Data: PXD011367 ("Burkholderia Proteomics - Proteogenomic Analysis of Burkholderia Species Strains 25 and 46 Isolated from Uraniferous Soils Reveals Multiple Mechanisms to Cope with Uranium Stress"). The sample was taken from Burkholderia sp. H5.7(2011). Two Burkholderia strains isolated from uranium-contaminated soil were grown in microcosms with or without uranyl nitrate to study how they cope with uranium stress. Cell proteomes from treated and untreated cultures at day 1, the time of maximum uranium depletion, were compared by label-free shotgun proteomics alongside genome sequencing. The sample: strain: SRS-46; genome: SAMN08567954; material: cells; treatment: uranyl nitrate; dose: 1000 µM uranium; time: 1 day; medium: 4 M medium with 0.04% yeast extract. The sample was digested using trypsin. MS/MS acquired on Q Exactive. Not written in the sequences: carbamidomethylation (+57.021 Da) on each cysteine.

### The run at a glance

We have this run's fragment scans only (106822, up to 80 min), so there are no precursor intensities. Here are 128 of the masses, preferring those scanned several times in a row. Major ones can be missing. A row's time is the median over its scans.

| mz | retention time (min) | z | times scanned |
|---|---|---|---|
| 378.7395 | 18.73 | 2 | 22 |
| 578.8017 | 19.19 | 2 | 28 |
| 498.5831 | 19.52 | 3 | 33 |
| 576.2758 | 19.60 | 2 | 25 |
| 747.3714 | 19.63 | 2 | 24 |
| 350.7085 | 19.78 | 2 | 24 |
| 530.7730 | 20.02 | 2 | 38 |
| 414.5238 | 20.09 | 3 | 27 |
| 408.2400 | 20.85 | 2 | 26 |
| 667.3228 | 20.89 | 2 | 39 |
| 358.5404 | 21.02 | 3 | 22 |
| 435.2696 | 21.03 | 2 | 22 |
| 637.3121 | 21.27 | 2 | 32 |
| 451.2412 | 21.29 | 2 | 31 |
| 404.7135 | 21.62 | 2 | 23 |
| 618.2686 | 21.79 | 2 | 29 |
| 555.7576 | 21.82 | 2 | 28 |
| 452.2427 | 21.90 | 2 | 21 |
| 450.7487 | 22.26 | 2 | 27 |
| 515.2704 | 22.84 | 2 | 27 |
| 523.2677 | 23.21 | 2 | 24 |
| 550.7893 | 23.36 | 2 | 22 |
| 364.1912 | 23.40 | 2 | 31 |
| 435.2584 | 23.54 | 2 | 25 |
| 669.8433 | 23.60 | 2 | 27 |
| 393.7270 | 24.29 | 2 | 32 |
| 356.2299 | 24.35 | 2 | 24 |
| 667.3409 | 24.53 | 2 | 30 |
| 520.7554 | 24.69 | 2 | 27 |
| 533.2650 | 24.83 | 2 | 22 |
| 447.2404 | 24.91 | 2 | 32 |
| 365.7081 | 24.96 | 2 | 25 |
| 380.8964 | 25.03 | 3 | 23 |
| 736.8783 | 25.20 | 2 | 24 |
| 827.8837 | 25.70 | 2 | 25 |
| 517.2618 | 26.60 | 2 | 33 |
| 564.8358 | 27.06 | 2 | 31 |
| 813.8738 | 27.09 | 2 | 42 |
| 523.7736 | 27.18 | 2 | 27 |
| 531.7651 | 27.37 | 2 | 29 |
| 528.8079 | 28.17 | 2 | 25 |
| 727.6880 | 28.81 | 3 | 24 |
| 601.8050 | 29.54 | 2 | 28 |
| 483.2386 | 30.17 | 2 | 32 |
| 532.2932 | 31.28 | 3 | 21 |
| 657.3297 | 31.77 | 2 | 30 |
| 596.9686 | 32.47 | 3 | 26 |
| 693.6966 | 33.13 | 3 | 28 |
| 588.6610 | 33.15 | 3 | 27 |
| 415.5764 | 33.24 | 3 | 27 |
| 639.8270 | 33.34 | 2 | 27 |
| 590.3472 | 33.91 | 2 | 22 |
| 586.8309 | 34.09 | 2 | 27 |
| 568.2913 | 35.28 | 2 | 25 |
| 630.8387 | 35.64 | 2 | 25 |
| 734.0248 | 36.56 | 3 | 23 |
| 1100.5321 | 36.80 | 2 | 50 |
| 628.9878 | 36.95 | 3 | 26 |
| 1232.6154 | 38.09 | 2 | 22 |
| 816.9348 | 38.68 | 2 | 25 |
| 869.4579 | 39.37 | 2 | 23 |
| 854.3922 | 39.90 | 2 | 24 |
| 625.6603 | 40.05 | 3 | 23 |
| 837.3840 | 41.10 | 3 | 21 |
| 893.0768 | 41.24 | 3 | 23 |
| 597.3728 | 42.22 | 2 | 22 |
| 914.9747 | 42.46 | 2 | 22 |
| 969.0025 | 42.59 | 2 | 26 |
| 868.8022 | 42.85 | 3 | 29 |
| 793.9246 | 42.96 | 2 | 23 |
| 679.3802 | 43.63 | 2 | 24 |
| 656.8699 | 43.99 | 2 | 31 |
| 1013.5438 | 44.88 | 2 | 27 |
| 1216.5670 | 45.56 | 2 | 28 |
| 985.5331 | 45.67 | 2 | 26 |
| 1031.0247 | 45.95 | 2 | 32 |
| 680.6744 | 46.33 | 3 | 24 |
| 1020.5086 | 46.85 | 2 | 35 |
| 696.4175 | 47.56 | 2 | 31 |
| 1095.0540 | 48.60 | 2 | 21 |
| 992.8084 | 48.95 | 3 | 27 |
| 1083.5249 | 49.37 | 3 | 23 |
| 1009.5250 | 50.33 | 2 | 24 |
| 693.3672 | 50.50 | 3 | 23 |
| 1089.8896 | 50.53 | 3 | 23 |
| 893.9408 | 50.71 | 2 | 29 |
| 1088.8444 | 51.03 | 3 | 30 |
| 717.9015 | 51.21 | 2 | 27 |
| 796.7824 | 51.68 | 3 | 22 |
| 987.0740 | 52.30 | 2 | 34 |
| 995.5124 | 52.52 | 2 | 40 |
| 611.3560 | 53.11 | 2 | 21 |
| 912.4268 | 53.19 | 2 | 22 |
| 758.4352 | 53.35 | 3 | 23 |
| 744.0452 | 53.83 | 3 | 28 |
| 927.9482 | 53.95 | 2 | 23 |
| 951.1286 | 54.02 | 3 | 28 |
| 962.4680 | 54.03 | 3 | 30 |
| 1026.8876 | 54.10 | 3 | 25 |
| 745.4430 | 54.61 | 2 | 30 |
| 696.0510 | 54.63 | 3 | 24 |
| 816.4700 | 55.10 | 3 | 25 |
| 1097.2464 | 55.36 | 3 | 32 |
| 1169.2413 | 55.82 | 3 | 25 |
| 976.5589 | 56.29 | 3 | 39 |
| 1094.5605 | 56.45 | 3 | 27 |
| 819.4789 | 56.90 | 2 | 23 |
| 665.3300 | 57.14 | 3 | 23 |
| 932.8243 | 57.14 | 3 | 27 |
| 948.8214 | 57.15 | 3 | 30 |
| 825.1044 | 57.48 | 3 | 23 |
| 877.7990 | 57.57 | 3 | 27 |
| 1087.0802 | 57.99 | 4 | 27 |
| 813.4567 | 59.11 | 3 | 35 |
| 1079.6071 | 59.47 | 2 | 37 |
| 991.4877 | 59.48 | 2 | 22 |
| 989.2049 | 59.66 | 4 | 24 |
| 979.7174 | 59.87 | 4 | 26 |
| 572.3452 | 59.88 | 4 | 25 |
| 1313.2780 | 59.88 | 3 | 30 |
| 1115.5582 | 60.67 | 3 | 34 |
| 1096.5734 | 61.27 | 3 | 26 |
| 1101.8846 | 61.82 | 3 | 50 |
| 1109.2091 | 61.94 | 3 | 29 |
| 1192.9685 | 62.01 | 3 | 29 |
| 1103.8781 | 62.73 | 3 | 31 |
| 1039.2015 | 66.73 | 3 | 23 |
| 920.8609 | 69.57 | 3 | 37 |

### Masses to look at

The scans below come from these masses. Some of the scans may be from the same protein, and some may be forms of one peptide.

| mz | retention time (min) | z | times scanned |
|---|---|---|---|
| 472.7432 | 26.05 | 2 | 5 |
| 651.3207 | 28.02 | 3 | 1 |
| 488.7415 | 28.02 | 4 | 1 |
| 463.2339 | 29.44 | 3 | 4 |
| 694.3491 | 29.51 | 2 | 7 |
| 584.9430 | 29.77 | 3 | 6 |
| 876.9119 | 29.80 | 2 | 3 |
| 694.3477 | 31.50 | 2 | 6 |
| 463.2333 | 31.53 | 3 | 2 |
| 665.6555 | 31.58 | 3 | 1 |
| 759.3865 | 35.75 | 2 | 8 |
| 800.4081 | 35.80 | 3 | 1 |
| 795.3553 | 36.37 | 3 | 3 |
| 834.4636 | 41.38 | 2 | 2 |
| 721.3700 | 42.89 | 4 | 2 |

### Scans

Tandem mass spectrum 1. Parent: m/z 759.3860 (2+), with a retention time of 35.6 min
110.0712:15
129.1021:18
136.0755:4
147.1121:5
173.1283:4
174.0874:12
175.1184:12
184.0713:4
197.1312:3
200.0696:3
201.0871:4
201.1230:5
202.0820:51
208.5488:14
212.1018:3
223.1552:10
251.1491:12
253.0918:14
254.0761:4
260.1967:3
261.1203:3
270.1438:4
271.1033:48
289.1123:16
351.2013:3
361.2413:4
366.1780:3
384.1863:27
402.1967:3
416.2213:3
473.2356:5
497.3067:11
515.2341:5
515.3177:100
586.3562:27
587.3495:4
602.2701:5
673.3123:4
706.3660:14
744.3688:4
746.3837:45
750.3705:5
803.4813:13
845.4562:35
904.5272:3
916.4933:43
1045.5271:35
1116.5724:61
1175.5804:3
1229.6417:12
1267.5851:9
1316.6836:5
Fragment assignments: 129.10 -> y1-H2O, 147.11 -> y1, 173.13 -> internal-SL-CO, 174.09 -> a2, 184.07 -> b2-H2O, 201.09 -> internal-AE, 201.12 -> internal-SL, 202.08 -> b2, 260.20 -> y2, 261.12 -> a3, 271.10 -> b3-H2O, 289.11 -> b3, 361.24 -> y3, 384.19 -> b4-H2O, 402.20 -> b4, 473.24 -> b5, 497.31 -> y5-H2O, 515.32 -> y5, 586.36 -> y6, 602.27 -> b6, 673.31 -> b7, 746.38 -> y7, 750.37 -> p-H2O(2+), 845.46 -> y8, 916.49 -> y9, 1045.53 -> y10, 1116.57 -> y11, 1229.64 -> y12, 1316.68 -> y13
Leading candidate: NSSLAEAVCAPGTLK
Probability correct: 99%
Source protein: PrkA AAA domain-containing protein (DM43_3556, A0AA88Z2D6, Burkholderia cepacia)

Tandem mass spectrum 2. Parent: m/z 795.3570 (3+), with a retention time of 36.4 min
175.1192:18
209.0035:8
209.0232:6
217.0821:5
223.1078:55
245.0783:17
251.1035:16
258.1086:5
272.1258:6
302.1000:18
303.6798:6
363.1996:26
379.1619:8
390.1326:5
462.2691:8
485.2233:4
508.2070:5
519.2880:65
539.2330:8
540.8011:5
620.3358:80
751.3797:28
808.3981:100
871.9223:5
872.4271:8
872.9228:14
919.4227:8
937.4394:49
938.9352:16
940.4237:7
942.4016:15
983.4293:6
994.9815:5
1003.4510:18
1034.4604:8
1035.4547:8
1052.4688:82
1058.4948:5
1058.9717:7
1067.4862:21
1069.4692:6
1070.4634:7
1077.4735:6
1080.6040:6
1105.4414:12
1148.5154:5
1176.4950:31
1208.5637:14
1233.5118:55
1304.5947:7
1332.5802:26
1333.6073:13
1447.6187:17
Fragment assignments: 175.12 -> y1, 217.08 -> internal-DE-CO, 223.11 -> a2, 245.08 -> internal-DE, 251.10 -> b2, 258.11 -> internal-QE, 272.13 -> internal-GVD, 302.10 -> internal-DEG, 363.20 -> y3, 379.16 -> b3, 462.27 -> y4, 508.21 -> b4, 519.29 -> y5, 620.34 -> y6, 751.38 -> y7, 808.40 -> y8, 919.42 -> y9-H2O, 937.44 -> y9, 938.94 -> y17(2+), 942.40 -> b7, 1003.45 -> y18(2+), 1034.46 -> y10-H2O, 1035.45 -> y10-NH3, 1052.47 -> y10, 1058.97 -> y19-NH3(2+), 1067.49 -> y19(2+), 1176.50 -> b9, 1208.56 -> y12, 1233.51 -> b10, 1304.59 -> a11, 1332.58 -> b11, 1447.62 -> b12
Leading candidate: SYQEYRDYAGVDEGMTGVSTR
Probability correct: 99%
Source protein: PrkA AAA domain-containing protein (DM43_3556, A0AA88Z2D6, Burkholderia cepacia)

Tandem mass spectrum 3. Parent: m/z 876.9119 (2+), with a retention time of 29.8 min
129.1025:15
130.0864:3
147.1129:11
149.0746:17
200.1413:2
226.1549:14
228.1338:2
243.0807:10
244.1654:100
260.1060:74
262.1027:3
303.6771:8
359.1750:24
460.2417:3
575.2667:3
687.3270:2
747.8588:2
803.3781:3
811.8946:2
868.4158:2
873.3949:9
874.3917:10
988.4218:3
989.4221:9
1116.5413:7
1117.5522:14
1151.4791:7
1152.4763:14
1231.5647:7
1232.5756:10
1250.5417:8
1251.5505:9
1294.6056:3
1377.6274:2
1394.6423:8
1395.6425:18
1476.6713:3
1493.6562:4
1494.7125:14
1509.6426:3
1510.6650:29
Fragment assignments: 129.10 -> y1-H2O, 130.09 -> y1-NH3, 147.11 -> y1, 200.14 -> internal-QV-CO, 226.15 -> y2-H2O, 228.13 -> internal-QV, 243.08 -> b2-NH3, 244.17 -> y2, 260.11 -> b2, 359.18 -> b3, 460.24 -> y4, 575.27 -> y5, 1116.54 -> y10, 1231.56 -> y11, 1232.58 -> y11 iso1, 1377.63 -> y12-NH3, 1394.64 -> b12, 1476.67 -> y13-NH3, 1509.64 -> b13
Leading candidate: MQVYDGENLKDTDPK
Probability correct: 99%
Source protein: PrkA AAA domain-containing protein (DM43_3556, A0AA88Z2D6, Burkholderia cepacia)

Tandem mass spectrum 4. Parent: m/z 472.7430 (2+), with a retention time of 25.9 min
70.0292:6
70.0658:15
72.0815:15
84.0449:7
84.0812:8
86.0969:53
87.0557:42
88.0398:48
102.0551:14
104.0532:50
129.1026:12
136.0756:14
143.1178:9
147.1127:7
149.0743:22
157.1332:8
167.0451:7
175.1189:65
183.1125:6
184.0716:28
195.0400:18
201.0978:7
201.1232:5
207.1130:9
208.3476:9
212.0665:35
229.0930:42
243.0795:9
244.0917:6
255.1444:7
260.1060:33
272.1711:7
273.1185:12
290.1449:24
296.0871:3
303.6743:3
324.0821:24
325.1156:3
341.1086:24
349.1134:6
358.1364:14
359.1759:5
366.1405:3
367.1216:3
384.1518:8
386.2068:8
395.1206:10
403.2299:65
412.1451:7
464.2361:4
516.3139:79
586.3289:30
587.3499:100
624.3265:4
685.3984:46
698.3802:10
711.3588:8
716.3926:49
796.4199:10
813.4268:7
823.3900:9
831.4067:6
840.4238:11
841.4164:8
Fragment assignments: 84.04 -> imm E-H2O, 86.10 -> imm L/I, 87.06 -> a1, 88.04 -> imm D, 102.06 -> imm E, 175.12 -> y1, 201.10 -> a2, 212.07 -> b2-NH3, 229.09 -> b2, 244.09 -> internal-NE, 273.12 -> y2-NH3, 290.14 -> y2, 341.11 -> b3-NH3, 358.14 -> b3, 386.21 -> y3-NH3, 403.23 -> y3, 412.15 -> b4-NH3, 516.31 -> y4, 587.35 -> y5, 698.38 -> y6-H2O, 716.39 -> y6
Leading candidate: NNEALLDR
Probability correct: 99%
Source protein: PrkA AAA domain-containing protein (DM43_3556, A0AA88Z2D6, Burkholderia cepacia)

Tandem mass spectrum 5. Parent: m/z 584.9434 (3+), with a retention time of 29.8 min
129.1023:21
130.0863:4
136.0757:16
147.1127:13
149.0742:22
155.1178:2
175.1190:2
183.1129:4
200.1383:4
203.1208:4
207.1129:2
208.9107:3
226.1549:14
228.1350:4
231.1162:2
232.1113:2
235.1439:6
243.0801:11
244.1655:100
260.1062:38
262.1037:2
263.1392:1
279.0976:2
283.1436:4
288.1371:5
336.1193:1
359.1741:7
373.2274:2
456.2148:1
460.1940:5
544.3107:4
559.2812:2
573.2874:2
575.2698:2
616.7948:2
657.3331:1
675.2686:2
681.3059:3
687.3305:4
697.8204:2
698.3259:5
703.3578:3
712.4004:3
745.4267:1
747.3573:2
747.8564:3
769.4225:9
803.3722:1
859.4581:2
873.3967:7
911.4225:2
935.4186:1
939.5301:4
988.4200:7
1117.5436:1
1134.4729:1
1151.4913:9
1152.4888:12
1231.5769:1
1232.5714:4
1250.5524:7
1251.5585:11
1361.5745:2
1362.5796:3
The same neutral mass as scan 3, at another charge and at about the same time. The peaks in common include scan 3's b2, b3, y1, y2, y5 and y11.
Fragment assignments: 129.10 -> y1-H2O, 130.09 -> y1-NH3, 136.08 -> imm Y, 147.11 -> y1, 200.14 -> internal-QV-CO, 226.15 -> y2-H2O, 228.14 -> internal-QV, 232.11 -> a2, 235.14 -> internal-VY-CO, 243.08 -> b2-NH3, 244.17 -> y2, 260.11 -> b2, 263.14 -> internal-VY, 279.10 -> internal-YD, 288.14 -> y5(2+), 336.12 -> internal-YDG, 359.17 -> b3, 575.27 -> y5, 697.82 -> b12(2+), 703.36 -> y6, 747.36 -> y13(2+), 747.86 -> y13(2+) iso1, 1231.58 -> y11
Leading candidate: MQVYDGENLKDTDPK
Probability correct: 99%
Source protein: PrkA AAA domain-containing protein (DM43_3556, A0AA88Z2D6, Burkholderia cepacia)

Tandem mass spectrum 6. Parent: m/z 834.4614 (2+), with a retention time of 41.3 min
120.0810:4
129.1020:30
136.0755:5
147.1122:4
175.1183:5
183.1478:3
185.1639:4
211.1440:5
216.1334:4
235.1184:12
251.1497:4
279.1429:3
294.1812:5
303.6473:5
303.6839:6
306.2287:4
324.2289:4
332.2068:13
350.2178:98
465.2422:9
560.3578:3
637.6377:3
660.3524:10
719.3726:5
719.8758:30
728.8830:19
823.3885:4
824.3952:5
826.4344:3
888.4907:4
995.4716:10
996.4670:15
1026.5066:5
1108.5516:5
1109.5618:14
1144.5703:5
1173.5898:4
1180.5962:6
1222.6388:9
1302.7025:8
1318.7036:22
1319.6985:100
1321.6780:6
Fragment assignments: 120.08 -> imm F, 129.10 -> y1-H2O, 147.11 -> y1, 183.15 -> internal-PL-CO, 185.16 -> a2, 211.14 -> internal-PL, 235.12 -> internal-HP, 251.15 -> internal-LH, 294.18 -> y2, 324.23 -> internal-PLL, 332.21 -> b3-H2O, 350.22 -> b3, 465.24 -> y4, 560.36 -> b5, 719.37 -> y13-H2O(2+), 719.88 -> y13-NH3(2+), 823.39 -> y7, 995.47 -> y9, 1108.55 -> y10, 1318.70 -> y12
Leading candidate: VLHPLLTATQEGNFK
Probability correct: 99%
Source protein: PrkA AAA domain-containing protein (DM43_3556, A0AA88Z2D6, Burkholderia cepacia)

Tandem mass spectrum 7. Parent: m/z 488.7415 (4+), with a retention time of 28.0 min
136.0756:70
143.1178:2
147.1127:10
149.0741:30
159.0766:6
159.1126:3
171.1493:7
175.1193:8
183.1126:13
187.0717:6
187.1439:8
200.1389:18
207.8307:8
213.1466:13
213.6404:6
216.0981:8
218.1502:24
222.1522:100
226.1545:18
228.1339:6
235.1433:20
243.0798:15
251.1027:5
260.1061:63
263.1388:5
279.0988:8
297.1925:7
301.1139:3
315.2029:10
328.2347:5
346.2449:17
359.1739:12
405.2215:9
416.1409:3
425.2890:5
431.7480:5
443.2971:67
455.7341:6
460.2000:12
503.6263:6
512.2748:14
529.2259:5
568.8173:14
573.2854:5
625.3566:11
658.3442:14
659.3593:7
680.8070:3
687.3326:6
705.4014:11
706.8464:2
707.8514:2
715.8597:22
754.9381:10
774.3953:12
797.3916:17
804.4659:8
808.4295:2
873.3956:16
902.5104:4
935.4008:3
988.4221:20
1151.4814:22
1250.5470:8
Compared with scan 3, the neutral mass is about 199.13 Da heavier. The peaks in common include scan 3's b2, b3 and y1. Moved by the same mass: that scan's y2 to 443.30 (y4 here), y5 to 774.40 (y7 here).
Fragment assignments: 136.08 -> imm Y, 147.11 -> y1, 159.08 -> internal-GE-CO, 187.07 -> internal-GE, 200.14 -> y2-H2O, 213.64 -> y4-NH3(2+), 218.15 -> y2, 222.15 -> y4(2+), 226.15 -> internal-PK, 228.13 -> internal-QV, 235.14 -> internal-VY-CO, 243.08 -> b2-NH3, 251.10 -> internal-YD-CO, 260.11 -> b2, 263.14 -> internal-VY, 279.10 -> internal-YD, 297.19 -> internal-PKA, 301.11 -> internal-GEN, 328.23 -> y3-H2O, 346.24 -> y3, 359.17 -> b3, 416.14 -> internal-DGEN, 425.29 -> y4-H2O, 443.30 -> y4, 460.20 -> internal-KDTD, 658.34 -> y12(2+), 715.86 -> y13(2+), 774.40 -> y7, 797.39 -> y14(2+)
Leading candidate: MQVYDGENLKDTDPKAK
Probability correct: 99%
Source protein: PrkA AAA domain-containing protein (DM43_3556, A0AA88Z2D6, Burkholderia cepacia)

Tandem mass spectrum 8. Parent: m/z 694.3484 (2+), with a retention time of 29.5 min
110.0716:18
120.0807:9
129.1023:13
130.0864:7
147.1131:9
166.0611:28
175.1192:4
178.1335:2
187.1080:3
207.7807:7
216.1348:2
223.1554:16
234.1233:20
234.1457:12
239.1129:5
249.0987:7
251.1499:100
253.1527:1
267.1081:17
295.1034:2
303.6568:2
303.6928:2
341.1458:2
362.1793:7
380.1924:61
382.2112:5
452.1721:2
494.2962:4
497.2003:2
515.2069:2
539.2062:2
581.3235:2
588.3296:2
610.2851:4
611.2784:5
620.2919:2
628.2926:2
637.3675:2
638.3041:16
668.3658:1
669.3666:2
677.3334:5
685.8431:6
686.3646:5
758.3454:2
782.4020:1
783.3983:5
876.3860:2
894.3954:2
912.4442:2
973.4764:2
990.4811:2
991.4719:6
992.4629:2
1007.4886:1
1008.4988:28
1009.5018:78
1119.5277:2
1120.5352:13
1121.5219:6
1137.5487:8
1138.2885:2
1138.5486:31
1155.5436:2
Fragment assignments: 110.07 -> imm H, 120.08 -> imm F, 129.10 -> y1-H2O, 130.09 -> y1-NH3, 147.11 -> y1, 216.13 -> y2-H2O, 223.16 -> a2, 234.15 -> y2, 239.11 -> internal-HE-CO, 249.10 -> internal-HE-H2O, 251.15 -> b2, 267.11 -> internal-HE, 341.15 -> internal-PEN, 362.18 -> b3-H2O, 380.19 -> b3, 494.30 -> y4, 515.21 -> internal-PENSS, 581.32 -> y5, 628.29 -> internal-PENSSL, 668.37 -> y6, 685.84 -> p-NH3(2+), 782.40 -> y7, 876.39 -> b8-H2O, 894.40 -> b8, 990.48 -> y9-H2O, 991.47 -> y9-NH3, 1007.49 -> b9, 1008.50 -> y9, 1119.53 -> y10-H2O, 1137.55 -> y10
Leading candidate: LHEPENSSLFSK
Probability correct: 99%
Source protein: PrkA AAA domain-containing protein (DM43_3556, A0AA88Z2D6, Burkholderia cepacia)

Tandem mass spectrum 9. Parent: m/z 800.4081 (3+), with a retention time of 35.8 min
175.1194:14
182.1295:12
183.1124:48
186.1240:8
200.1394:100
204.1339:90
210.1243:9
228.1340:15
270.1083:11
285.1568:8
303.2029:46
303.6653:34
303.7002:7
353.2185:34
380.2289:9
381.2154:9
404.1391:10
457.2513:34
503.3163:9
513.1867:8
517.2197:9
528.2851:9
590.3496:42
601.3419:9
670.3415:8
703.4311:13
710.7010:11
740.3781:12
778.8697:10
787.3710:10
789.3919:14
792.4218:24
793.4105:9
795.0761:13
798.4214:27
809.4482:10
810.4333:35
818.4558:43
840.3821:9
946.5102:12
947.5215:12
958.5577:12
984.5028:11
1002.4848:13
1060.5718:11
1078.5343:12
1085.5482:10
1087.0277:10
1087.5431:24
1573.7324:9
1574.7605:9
Fragment assignments: 186.12 -> y2-H2O, 200.14 -> a2, 204.13 -> y2, 210.12 -> b2-H2O, 228.13 -> b2, 270.11 -> internal-PGD, 285.16 -> b3, 303.20 -> y3, 380.23 -> b4-H2O, 381.22 -> b4-NH3, 503.32 -> y5, 590.35 -> y6, 703.43 -> y7, 809.45 -> b8-H2O, 810.43 -> b8-NH3, 818.46 -> y8, 840.38 -> b16-NH3(2+), 946.51 -> y9, 947.52 -> y9 iso1, 1060.57 -> y10, 1078.53 -> b11-H2O
Leading candidate: QVGIAKTEPGDENNQDISSLVGK
Probability correct: 90%
Source protein: PrkA AAA domain-containing protein (DM43_3556, A0AA88Z2D6, Burkholderia cepacia)

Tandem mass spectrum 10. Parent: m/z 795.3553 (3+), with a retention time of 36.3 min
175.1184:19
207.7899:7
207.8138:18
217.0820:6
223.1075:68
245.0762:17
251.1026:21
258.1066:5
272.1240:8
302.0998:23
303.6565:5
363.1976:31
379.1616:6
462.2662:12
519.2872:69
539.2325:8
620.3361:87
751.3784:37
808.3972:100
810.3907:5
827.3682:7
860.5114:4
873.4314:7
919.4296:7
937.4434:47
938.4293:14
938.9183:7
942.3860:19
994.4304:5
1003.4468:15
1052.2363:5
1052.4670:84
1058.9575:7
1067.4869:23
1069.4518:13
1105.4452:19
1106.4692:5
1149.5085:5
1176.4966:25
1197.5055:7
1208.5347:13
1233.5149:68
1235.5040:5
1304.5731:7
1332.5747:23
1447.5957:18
The same precursor as scan 2 and at about the same time. Shared peaks include scan 2's y6, y7, y8, y9, y10, y17(2+), y18(2+) and y19(2+).
Fragment assignments: 175.12 -> y1, 217.08 -> internal-DE-CO, 223.11 -> a2, 245.08 -> internal-DE, 251.10 -> b2, 258.11 -> internal-QE, 272.12 -> internal-GVD, 302.10 -> internal-DEG, 363.20 -> y3, 379.16 -> b3, 462.27 -> y4, 519.29 -> y5, 620.34 -> y6, 751.38 -> y7, 808.40 -> y8, 827.37 -> b6, 919.43 -> y9-H2O, 937.44 -> y9, 938.92 -> y17(2+), 942.39 -> b7, 994.43 -> y18-H2O(2+), 1003.45 -> y18(2+), 1052.47 -> y10, 1058.96 -> y19-NH3(2+), 1067.49 -> y19(2+), 1105.45 -> b8, 1176.50 -> b9, 1233.51 -> b10, 1332.57 -> b11, 1447.60 -> b12
Leading candidate: SYQEYRDYAGVDEGMTGVSTR
Probability correct: 99%
Source protein: PrkA AAA domain-containing protein (DM43_3556, A0AA88Z2D6, Burkholderia cepacia)

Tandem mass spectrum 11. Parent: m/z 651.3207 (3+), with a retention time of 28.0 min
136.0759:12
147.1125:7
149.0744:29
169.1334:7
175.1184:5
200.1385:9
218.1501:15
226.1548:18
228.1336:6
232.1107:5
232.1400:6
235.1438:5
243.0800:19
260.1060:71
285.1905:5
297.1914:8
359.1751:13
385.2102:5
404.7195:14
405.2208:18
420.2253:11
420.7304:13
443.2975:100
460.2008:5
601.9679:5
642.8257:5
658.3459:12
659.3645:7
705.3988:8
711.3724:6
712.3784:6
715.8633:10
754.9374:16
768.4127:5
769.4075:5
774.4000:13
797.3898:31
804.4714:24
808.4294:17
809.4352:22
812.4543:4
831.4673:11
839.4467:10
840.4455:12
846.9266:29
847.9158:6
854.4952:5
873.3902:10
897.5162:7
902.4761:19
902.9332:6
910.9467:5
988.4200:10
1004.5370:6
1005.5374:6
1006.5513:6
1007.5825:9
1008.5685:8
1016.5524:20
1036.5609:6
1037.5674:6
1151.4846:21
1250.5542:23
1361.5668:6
Same neutral mass as scan 7, at another charge and at about the same time. The peaks in common include that scan's b3, y1, y2, y4, y7, y12(2+), y13(2+) and y14(2+).
Fragment assignments: 136.08 -> imm Y, 147.11 -> y1, 200.14 -> y2-H2O, 218.15 -> y2, 226.15 -> internal-PK, 228.13 -> internal-QV, 232.11 -> a2, 243.08 -> b2-NH3, 260.11 -> b2, 297.19 -> internal-PKA, 359.18 -> b3, 443.30 -> y4, 460.20 -> internal-KDTD, 658.35 -> y12(2+), 659.36 -> y6, 715.86 -> y13(2+), 774.40 -> y7, 797.39 -> y14(2+), 846.93 -> y15(2+), 910.95 -> y16(2+)
Leading candidate: MQVYDGENLKDTDPKAK
Probability correct: 99%
Source protein: PrkA AAA domain-containing protein (DM43_3556, A0AA88Z2D6, Burkholderia cepacia)

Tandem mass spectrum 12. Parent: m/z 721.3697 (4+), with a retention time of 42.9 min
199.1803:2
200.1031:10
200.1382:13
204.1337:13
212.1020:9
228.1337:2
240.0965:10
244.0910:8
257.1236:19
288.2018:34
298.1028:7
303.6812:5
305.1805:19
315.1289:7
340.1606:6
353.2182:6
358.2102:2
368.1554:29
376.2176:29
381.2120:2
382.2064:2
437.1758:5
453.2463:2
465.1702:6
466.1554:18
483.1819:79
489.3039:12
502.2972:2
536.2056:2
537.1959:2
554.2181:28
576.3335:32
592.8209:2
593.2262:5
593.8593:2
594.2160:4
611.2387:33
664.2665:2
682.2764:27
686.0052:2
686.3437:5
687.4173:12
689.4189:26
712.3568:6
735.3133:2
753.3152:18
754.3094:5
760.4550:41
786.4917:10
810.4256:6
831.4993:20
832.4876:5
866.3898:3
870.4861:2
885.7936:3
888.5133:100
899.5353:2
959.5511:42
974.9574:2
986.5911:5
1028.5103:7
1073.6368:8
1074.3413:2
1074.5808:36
Fragment assignments: 200.14 -> a2, 228.13 -> b2, 288.20 -> y2, 381.21 -> b4-NH3, 502.30 -> y4, 593.86 -> y11(2+), 686.01 -> y19(3+), 687.42 -> y6, 786.49 -> y7, 810.43 -> b8-NH3, 885.79 -> y25(3+), 986.59 -> y9, 1028.51 -> y19(2+), 1073.64 -> y10
Leading candidate: QVGIAKTEPGDENNQDISSLVGKVDIR
Probability correct: 90%
Source protein: PrkA AAA domain-containing protein (DM43_3556, A0AA88Z2D6, Burkholderia cepacia)

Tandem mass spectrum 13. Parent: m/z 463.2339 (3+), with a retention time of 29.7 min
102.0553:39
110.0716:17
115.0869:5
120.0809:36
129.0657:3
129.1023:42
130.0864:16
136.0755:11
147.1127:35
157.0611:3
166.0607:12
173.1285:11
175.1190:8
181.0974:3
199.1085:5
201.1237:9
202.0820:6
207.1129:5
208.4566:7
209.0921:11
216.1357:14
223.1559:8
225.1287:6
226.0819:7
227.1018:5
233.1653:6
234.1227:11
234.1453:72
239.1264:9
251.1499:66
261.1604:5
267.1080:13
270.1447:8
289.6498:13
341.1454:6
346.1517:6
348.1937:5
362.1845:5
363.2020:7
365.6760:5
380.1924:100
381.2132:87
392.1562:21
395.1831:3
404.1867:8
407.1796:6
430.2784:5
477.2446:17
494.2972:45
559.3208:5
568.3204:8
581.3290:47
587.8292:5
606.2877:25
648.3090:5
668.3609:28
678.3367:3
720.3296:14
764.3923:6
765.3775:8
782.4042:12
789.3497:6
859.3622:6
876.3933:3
Same neutral mass as scan 8, at another charge and at about the same time. The peaks in common include scan 8's b2, b3, y1, y2, y4, y5, y6 and y7.
Fragment assignments: 102.06 -> imm E, 110.07 -> imm H, 120.08 -> imm F, 129.10 -> y1-H2O, 130.09 -> y1-NH3, 147.11 -> y1, 173.13 -> internal-SL-CO, 199.11 -> internal-EP-CO, 201.12 -> internal-SL, 202.08 -> internal-NS, 209.09 -> internal-EP-H2O, 216.14 -> y2-H2O, 223.16 -> a2, 227.10 -> internal-EP, 233.17 -> internal-LF-CO, 234.15 -> y2, 239.13 -> b4(2+), 251.15 -> b2, 261.16 -> internal-LF, 267.11 -> internal-HE, 341.15 -> internal-PEN, 348.19 -> internal-SLF, 362.18 -> b3-H2O, 363.20 -> y3-H2O, 380.19 -> b3, 381.21 -> y3, 395.18 -> b7-H2O(2+), 404.19 -> b7(2+), 477.24 -> b4, 494.30 -> y4, 581.33 -> y5, 606.29 -> b5, 668.36 -> y6, 720.33 -> b6, 764.39 -> y7-H2O, 765.38 -> y7-NH3, 782.40 -> y7, 789.35 -> b7-H2O
Leading candidate: LHEPENSSLFSK
Probability correct: 99%
Source protein: PrkA AAA domain-containing protein (DM43_3556, A0AA88Z2D6, Burkholderia cepacia)

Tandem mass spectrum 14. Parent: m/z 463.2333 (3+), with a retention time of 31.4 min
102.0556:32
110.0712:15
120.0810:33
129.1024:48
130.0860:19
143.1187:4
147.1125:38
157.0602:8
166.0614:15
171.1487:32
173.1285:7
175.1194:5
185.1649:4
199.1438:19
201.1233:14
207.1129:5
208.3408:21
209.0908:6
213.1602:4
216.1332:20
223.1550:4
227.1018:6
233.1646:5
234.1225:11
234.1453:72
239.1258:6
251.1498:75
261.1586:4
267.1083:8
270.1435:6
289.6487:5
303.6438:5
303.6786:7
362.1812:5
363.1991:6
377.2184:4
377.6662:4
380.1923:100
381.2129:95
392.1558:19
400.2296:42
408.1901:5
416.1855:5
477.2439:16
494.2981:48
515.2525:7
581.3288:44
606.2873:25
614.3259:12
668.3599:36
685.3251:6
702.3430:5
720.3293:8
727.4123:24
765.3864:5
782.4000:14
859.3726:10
Same precursor as scan 13, but 2 min later. Shared peaks include scan 13's b6, y1, y2, y3, y4, y5, y6 and y7.
Fragment assignments: 102.06 -> imm E, 110.07 -> imm H, 120.08 -> imm F, 129.10 -> y1-H2O, 130.09 -> y1-NH3, 147.11 -> y1, 173.13 -> internal-SL-CO, 201.12 -> internal-SL, 209.09 -> internal-EP-H2O, 216.13 -> y2-H2O, 223.16 -> a2, 227.10 -> internal-EP, 233.16 -> internal-LF-CO, 234.15 -> y2, 239.13 -> b4(2+), 251.15 -> b2, 261.16 -> internal-LF, 267.11 -> internal-HE, 303.64 -> b5(2+), 362.18 -> b3-H2O, 363.20 -> y3-H2O, 380.19 -> b3, 381.21 -> y3, 477.24 -> b4, 494.30 -> y4, 581.33 -> y5, 606.29 -> b5, 668.36 -> y6, 720.33 -> b6, 782.40 -> y7
Leading candidate: LHEPENSSLFSK
Probability correct: 99%
Source protein: PrkA AAA domain-containing protein (DM43_3556, A0AA88Z2D6, Burkholderia cepacia)

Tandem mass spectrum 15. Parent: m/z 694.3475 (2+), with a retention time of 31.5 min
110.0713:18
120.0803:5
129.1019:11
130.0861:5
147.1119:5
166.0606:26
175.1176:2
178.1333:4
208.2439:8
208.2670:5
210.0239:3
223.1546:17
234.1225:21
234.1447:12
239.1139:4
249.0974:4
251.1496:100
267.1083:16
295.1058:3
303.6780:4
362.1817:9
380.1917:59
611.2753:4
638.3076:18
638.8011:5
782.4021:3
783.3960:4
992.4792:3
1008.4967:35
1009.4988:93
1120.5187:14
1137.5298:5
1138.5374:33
The same neutral mass as scan 13, at another charge, but 2 min later. The peaks in common include scan 13's b2, b3, y1, y2 and y7.
Fragment assignments: 110.07 -> imm H, 120.08 -> imm F, 129.10 -> y1-H2O, 130.09 -> y1-NH3, 147.11 -> y1, 223.15 -> a2, 234.14 -> y2, 239.11 -> internal-HE-CO, 249.10 -> internal-HE-H2O, 251.15 -> b2, 267.11 -> internal-HE, 362.18 -> b3-H2O, 380.19 -> b3, 782.40 -> y7, 1008.50 -> y9, 1120.52 -> y10-NH3, 1137.53 -> y10
Leading candidate: LHEPENSSLFSK
Probability correct: 90%
Source protein: PrkA AAA domain-containing protein (DM43_3556, A0AA88Z2D6, Burkholderia cepacia)

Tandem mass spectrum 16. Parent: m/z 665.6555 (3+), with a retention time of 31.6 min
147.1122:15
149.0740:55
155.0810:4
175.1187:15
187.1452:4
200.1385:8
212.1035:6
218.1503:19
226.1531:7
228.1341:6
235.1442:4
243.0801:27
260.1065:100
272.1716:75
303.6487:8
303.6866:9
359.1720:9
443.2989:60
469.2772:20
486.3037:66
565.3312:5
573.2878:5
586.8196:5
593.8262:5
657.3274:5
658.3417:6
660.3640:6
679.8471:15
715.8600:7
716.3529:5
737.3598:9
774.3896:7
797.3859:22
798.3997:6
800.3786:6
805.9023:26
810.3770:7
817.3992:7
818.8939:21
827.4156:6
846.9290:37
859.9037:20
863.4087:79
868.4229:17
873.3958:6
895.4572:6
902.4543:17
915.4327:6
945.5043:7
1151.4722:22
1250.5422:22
Compared with scan 11, the neutral mass is about 43.00 Da heavier. The peaks in common include scan 11's b2, b3, y1 and y2. Moved by the same mass, divided by the ion's charge: that scan's y4 to 486.30, y7 to 817.40, y12(2+) to 679.85, y13(2+) to 737.36, y14(2+) to 818.89.
Fragment assignments: 147.11 -> y1, 200.14 -> y2-H2O, 218.15 -> y2, 235.14 -> y4-NH3(2+), 243.08 -> b2-NH3, 260.11 -> b2, 359.17 -> b3, 469.28 -> y4-NH3, 486.30 -> y4, 586.82 -> y10(2+), 679.85 -> y12(2+), 737.36 -> y13(2+), 800.38 -> y7-NH3, 810.38 -> y14-NH3(2+), 817.40 -> y7, 818.89 -> y14(2+), 859.90 -> y15-NH3(2+), 868.42 -> y15(2+), 945.50 -> y8
Leading candidate: MQVYDGENLKDTDPK(carb)AK
Probability correct: 85%
Source protein: PrkA AAA domain-containing protein (DM43_3556, A0AA88Z2D6, Burkholderia cepacia)

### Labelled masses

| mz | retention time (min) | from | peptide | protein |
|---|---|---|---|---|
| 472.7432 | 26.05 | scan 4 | NNEALLDR | PrkA AAA domain-containing protein (A0AA88Z2D6) |
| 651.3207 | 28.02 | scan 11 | MQVYDGENLKDTDPKAK | PrkA AAA domain-containing protein (A0AA88Z2D6) |
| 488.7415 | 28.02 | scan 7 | MQVYDGENLKDTDPKAK | PrkA AAA domain-containing protein (A0AA88Z2D6) |
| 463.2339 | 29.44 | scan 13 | LHEPENSSLFSK | PrkA AAA domain-containing protein (A0AA88Z2D6) |
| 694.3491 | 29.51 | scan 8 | LHEPENSSLFSK | PrkA AAA domain-containing protein (A0AA88Z2D6) |
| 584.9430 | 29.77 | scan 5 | MQVYDGENLKDTDPK | PrkA AAA domain-containing protein (A0AA88Z2D6) |
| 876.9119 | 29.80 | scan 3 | MQVYDGENLKDTDPK | PrkA AAA domain-containing protein (A0AA88Z2D6) |
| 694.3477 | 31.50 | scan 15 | LHEPENSSLFSK | PrkA AAA domain-containing protein (A0AA88Z2D6) |
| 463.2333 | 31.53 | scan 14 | LHEPENSSLFSK | PrkA AAA domain-containing protein (A0AA88Z2D6) |
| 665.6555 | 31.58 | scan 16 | MQVYDGENLKDTDPK(carb)AK | PrkA AAA domain-containing protein (A0AA88Z2D6) |
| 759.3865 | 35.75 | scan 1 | NSSLAEAVCAPGTLK | PrkA AAA domain-containing protein (A0AA88Z2D6) |
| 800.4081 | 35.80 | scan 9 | QVGIAKTEPGDENNQDISSLVGK | PrkA AAA domain-containing protein (A0AA88Z2D6) |
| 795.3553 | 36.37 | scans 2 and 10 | SYQEYRDYAGVDEGMTGVSTR | PrkA AAA domain-containing protein (A0AA88Z2D6) |
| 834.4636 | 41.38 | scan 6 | VLHPLLTATQEGNFK | PrkA AAA domain-containing protein (A0AA88Z2D6) |
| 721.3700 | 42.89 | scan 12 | QVGIAKTEPGDENNQDISSLVGKVDIR | PrkA AAA domain-containing protein (A0AA88Z2D6) |

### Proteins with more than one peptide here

- Scans 1, 2, 3, 4, 5, 6, 7, 8, 9, 10, 11, 12, 13, 14, 15 and 16: 9 peptides of PrkA AAA domain-containing protein (DM43_3556, A0AA88Z2D6, Burkholderia cepacia). These scans cover residues 202-228, 267-281, 312-319, 344-358 and 369-418 of its 640 residues.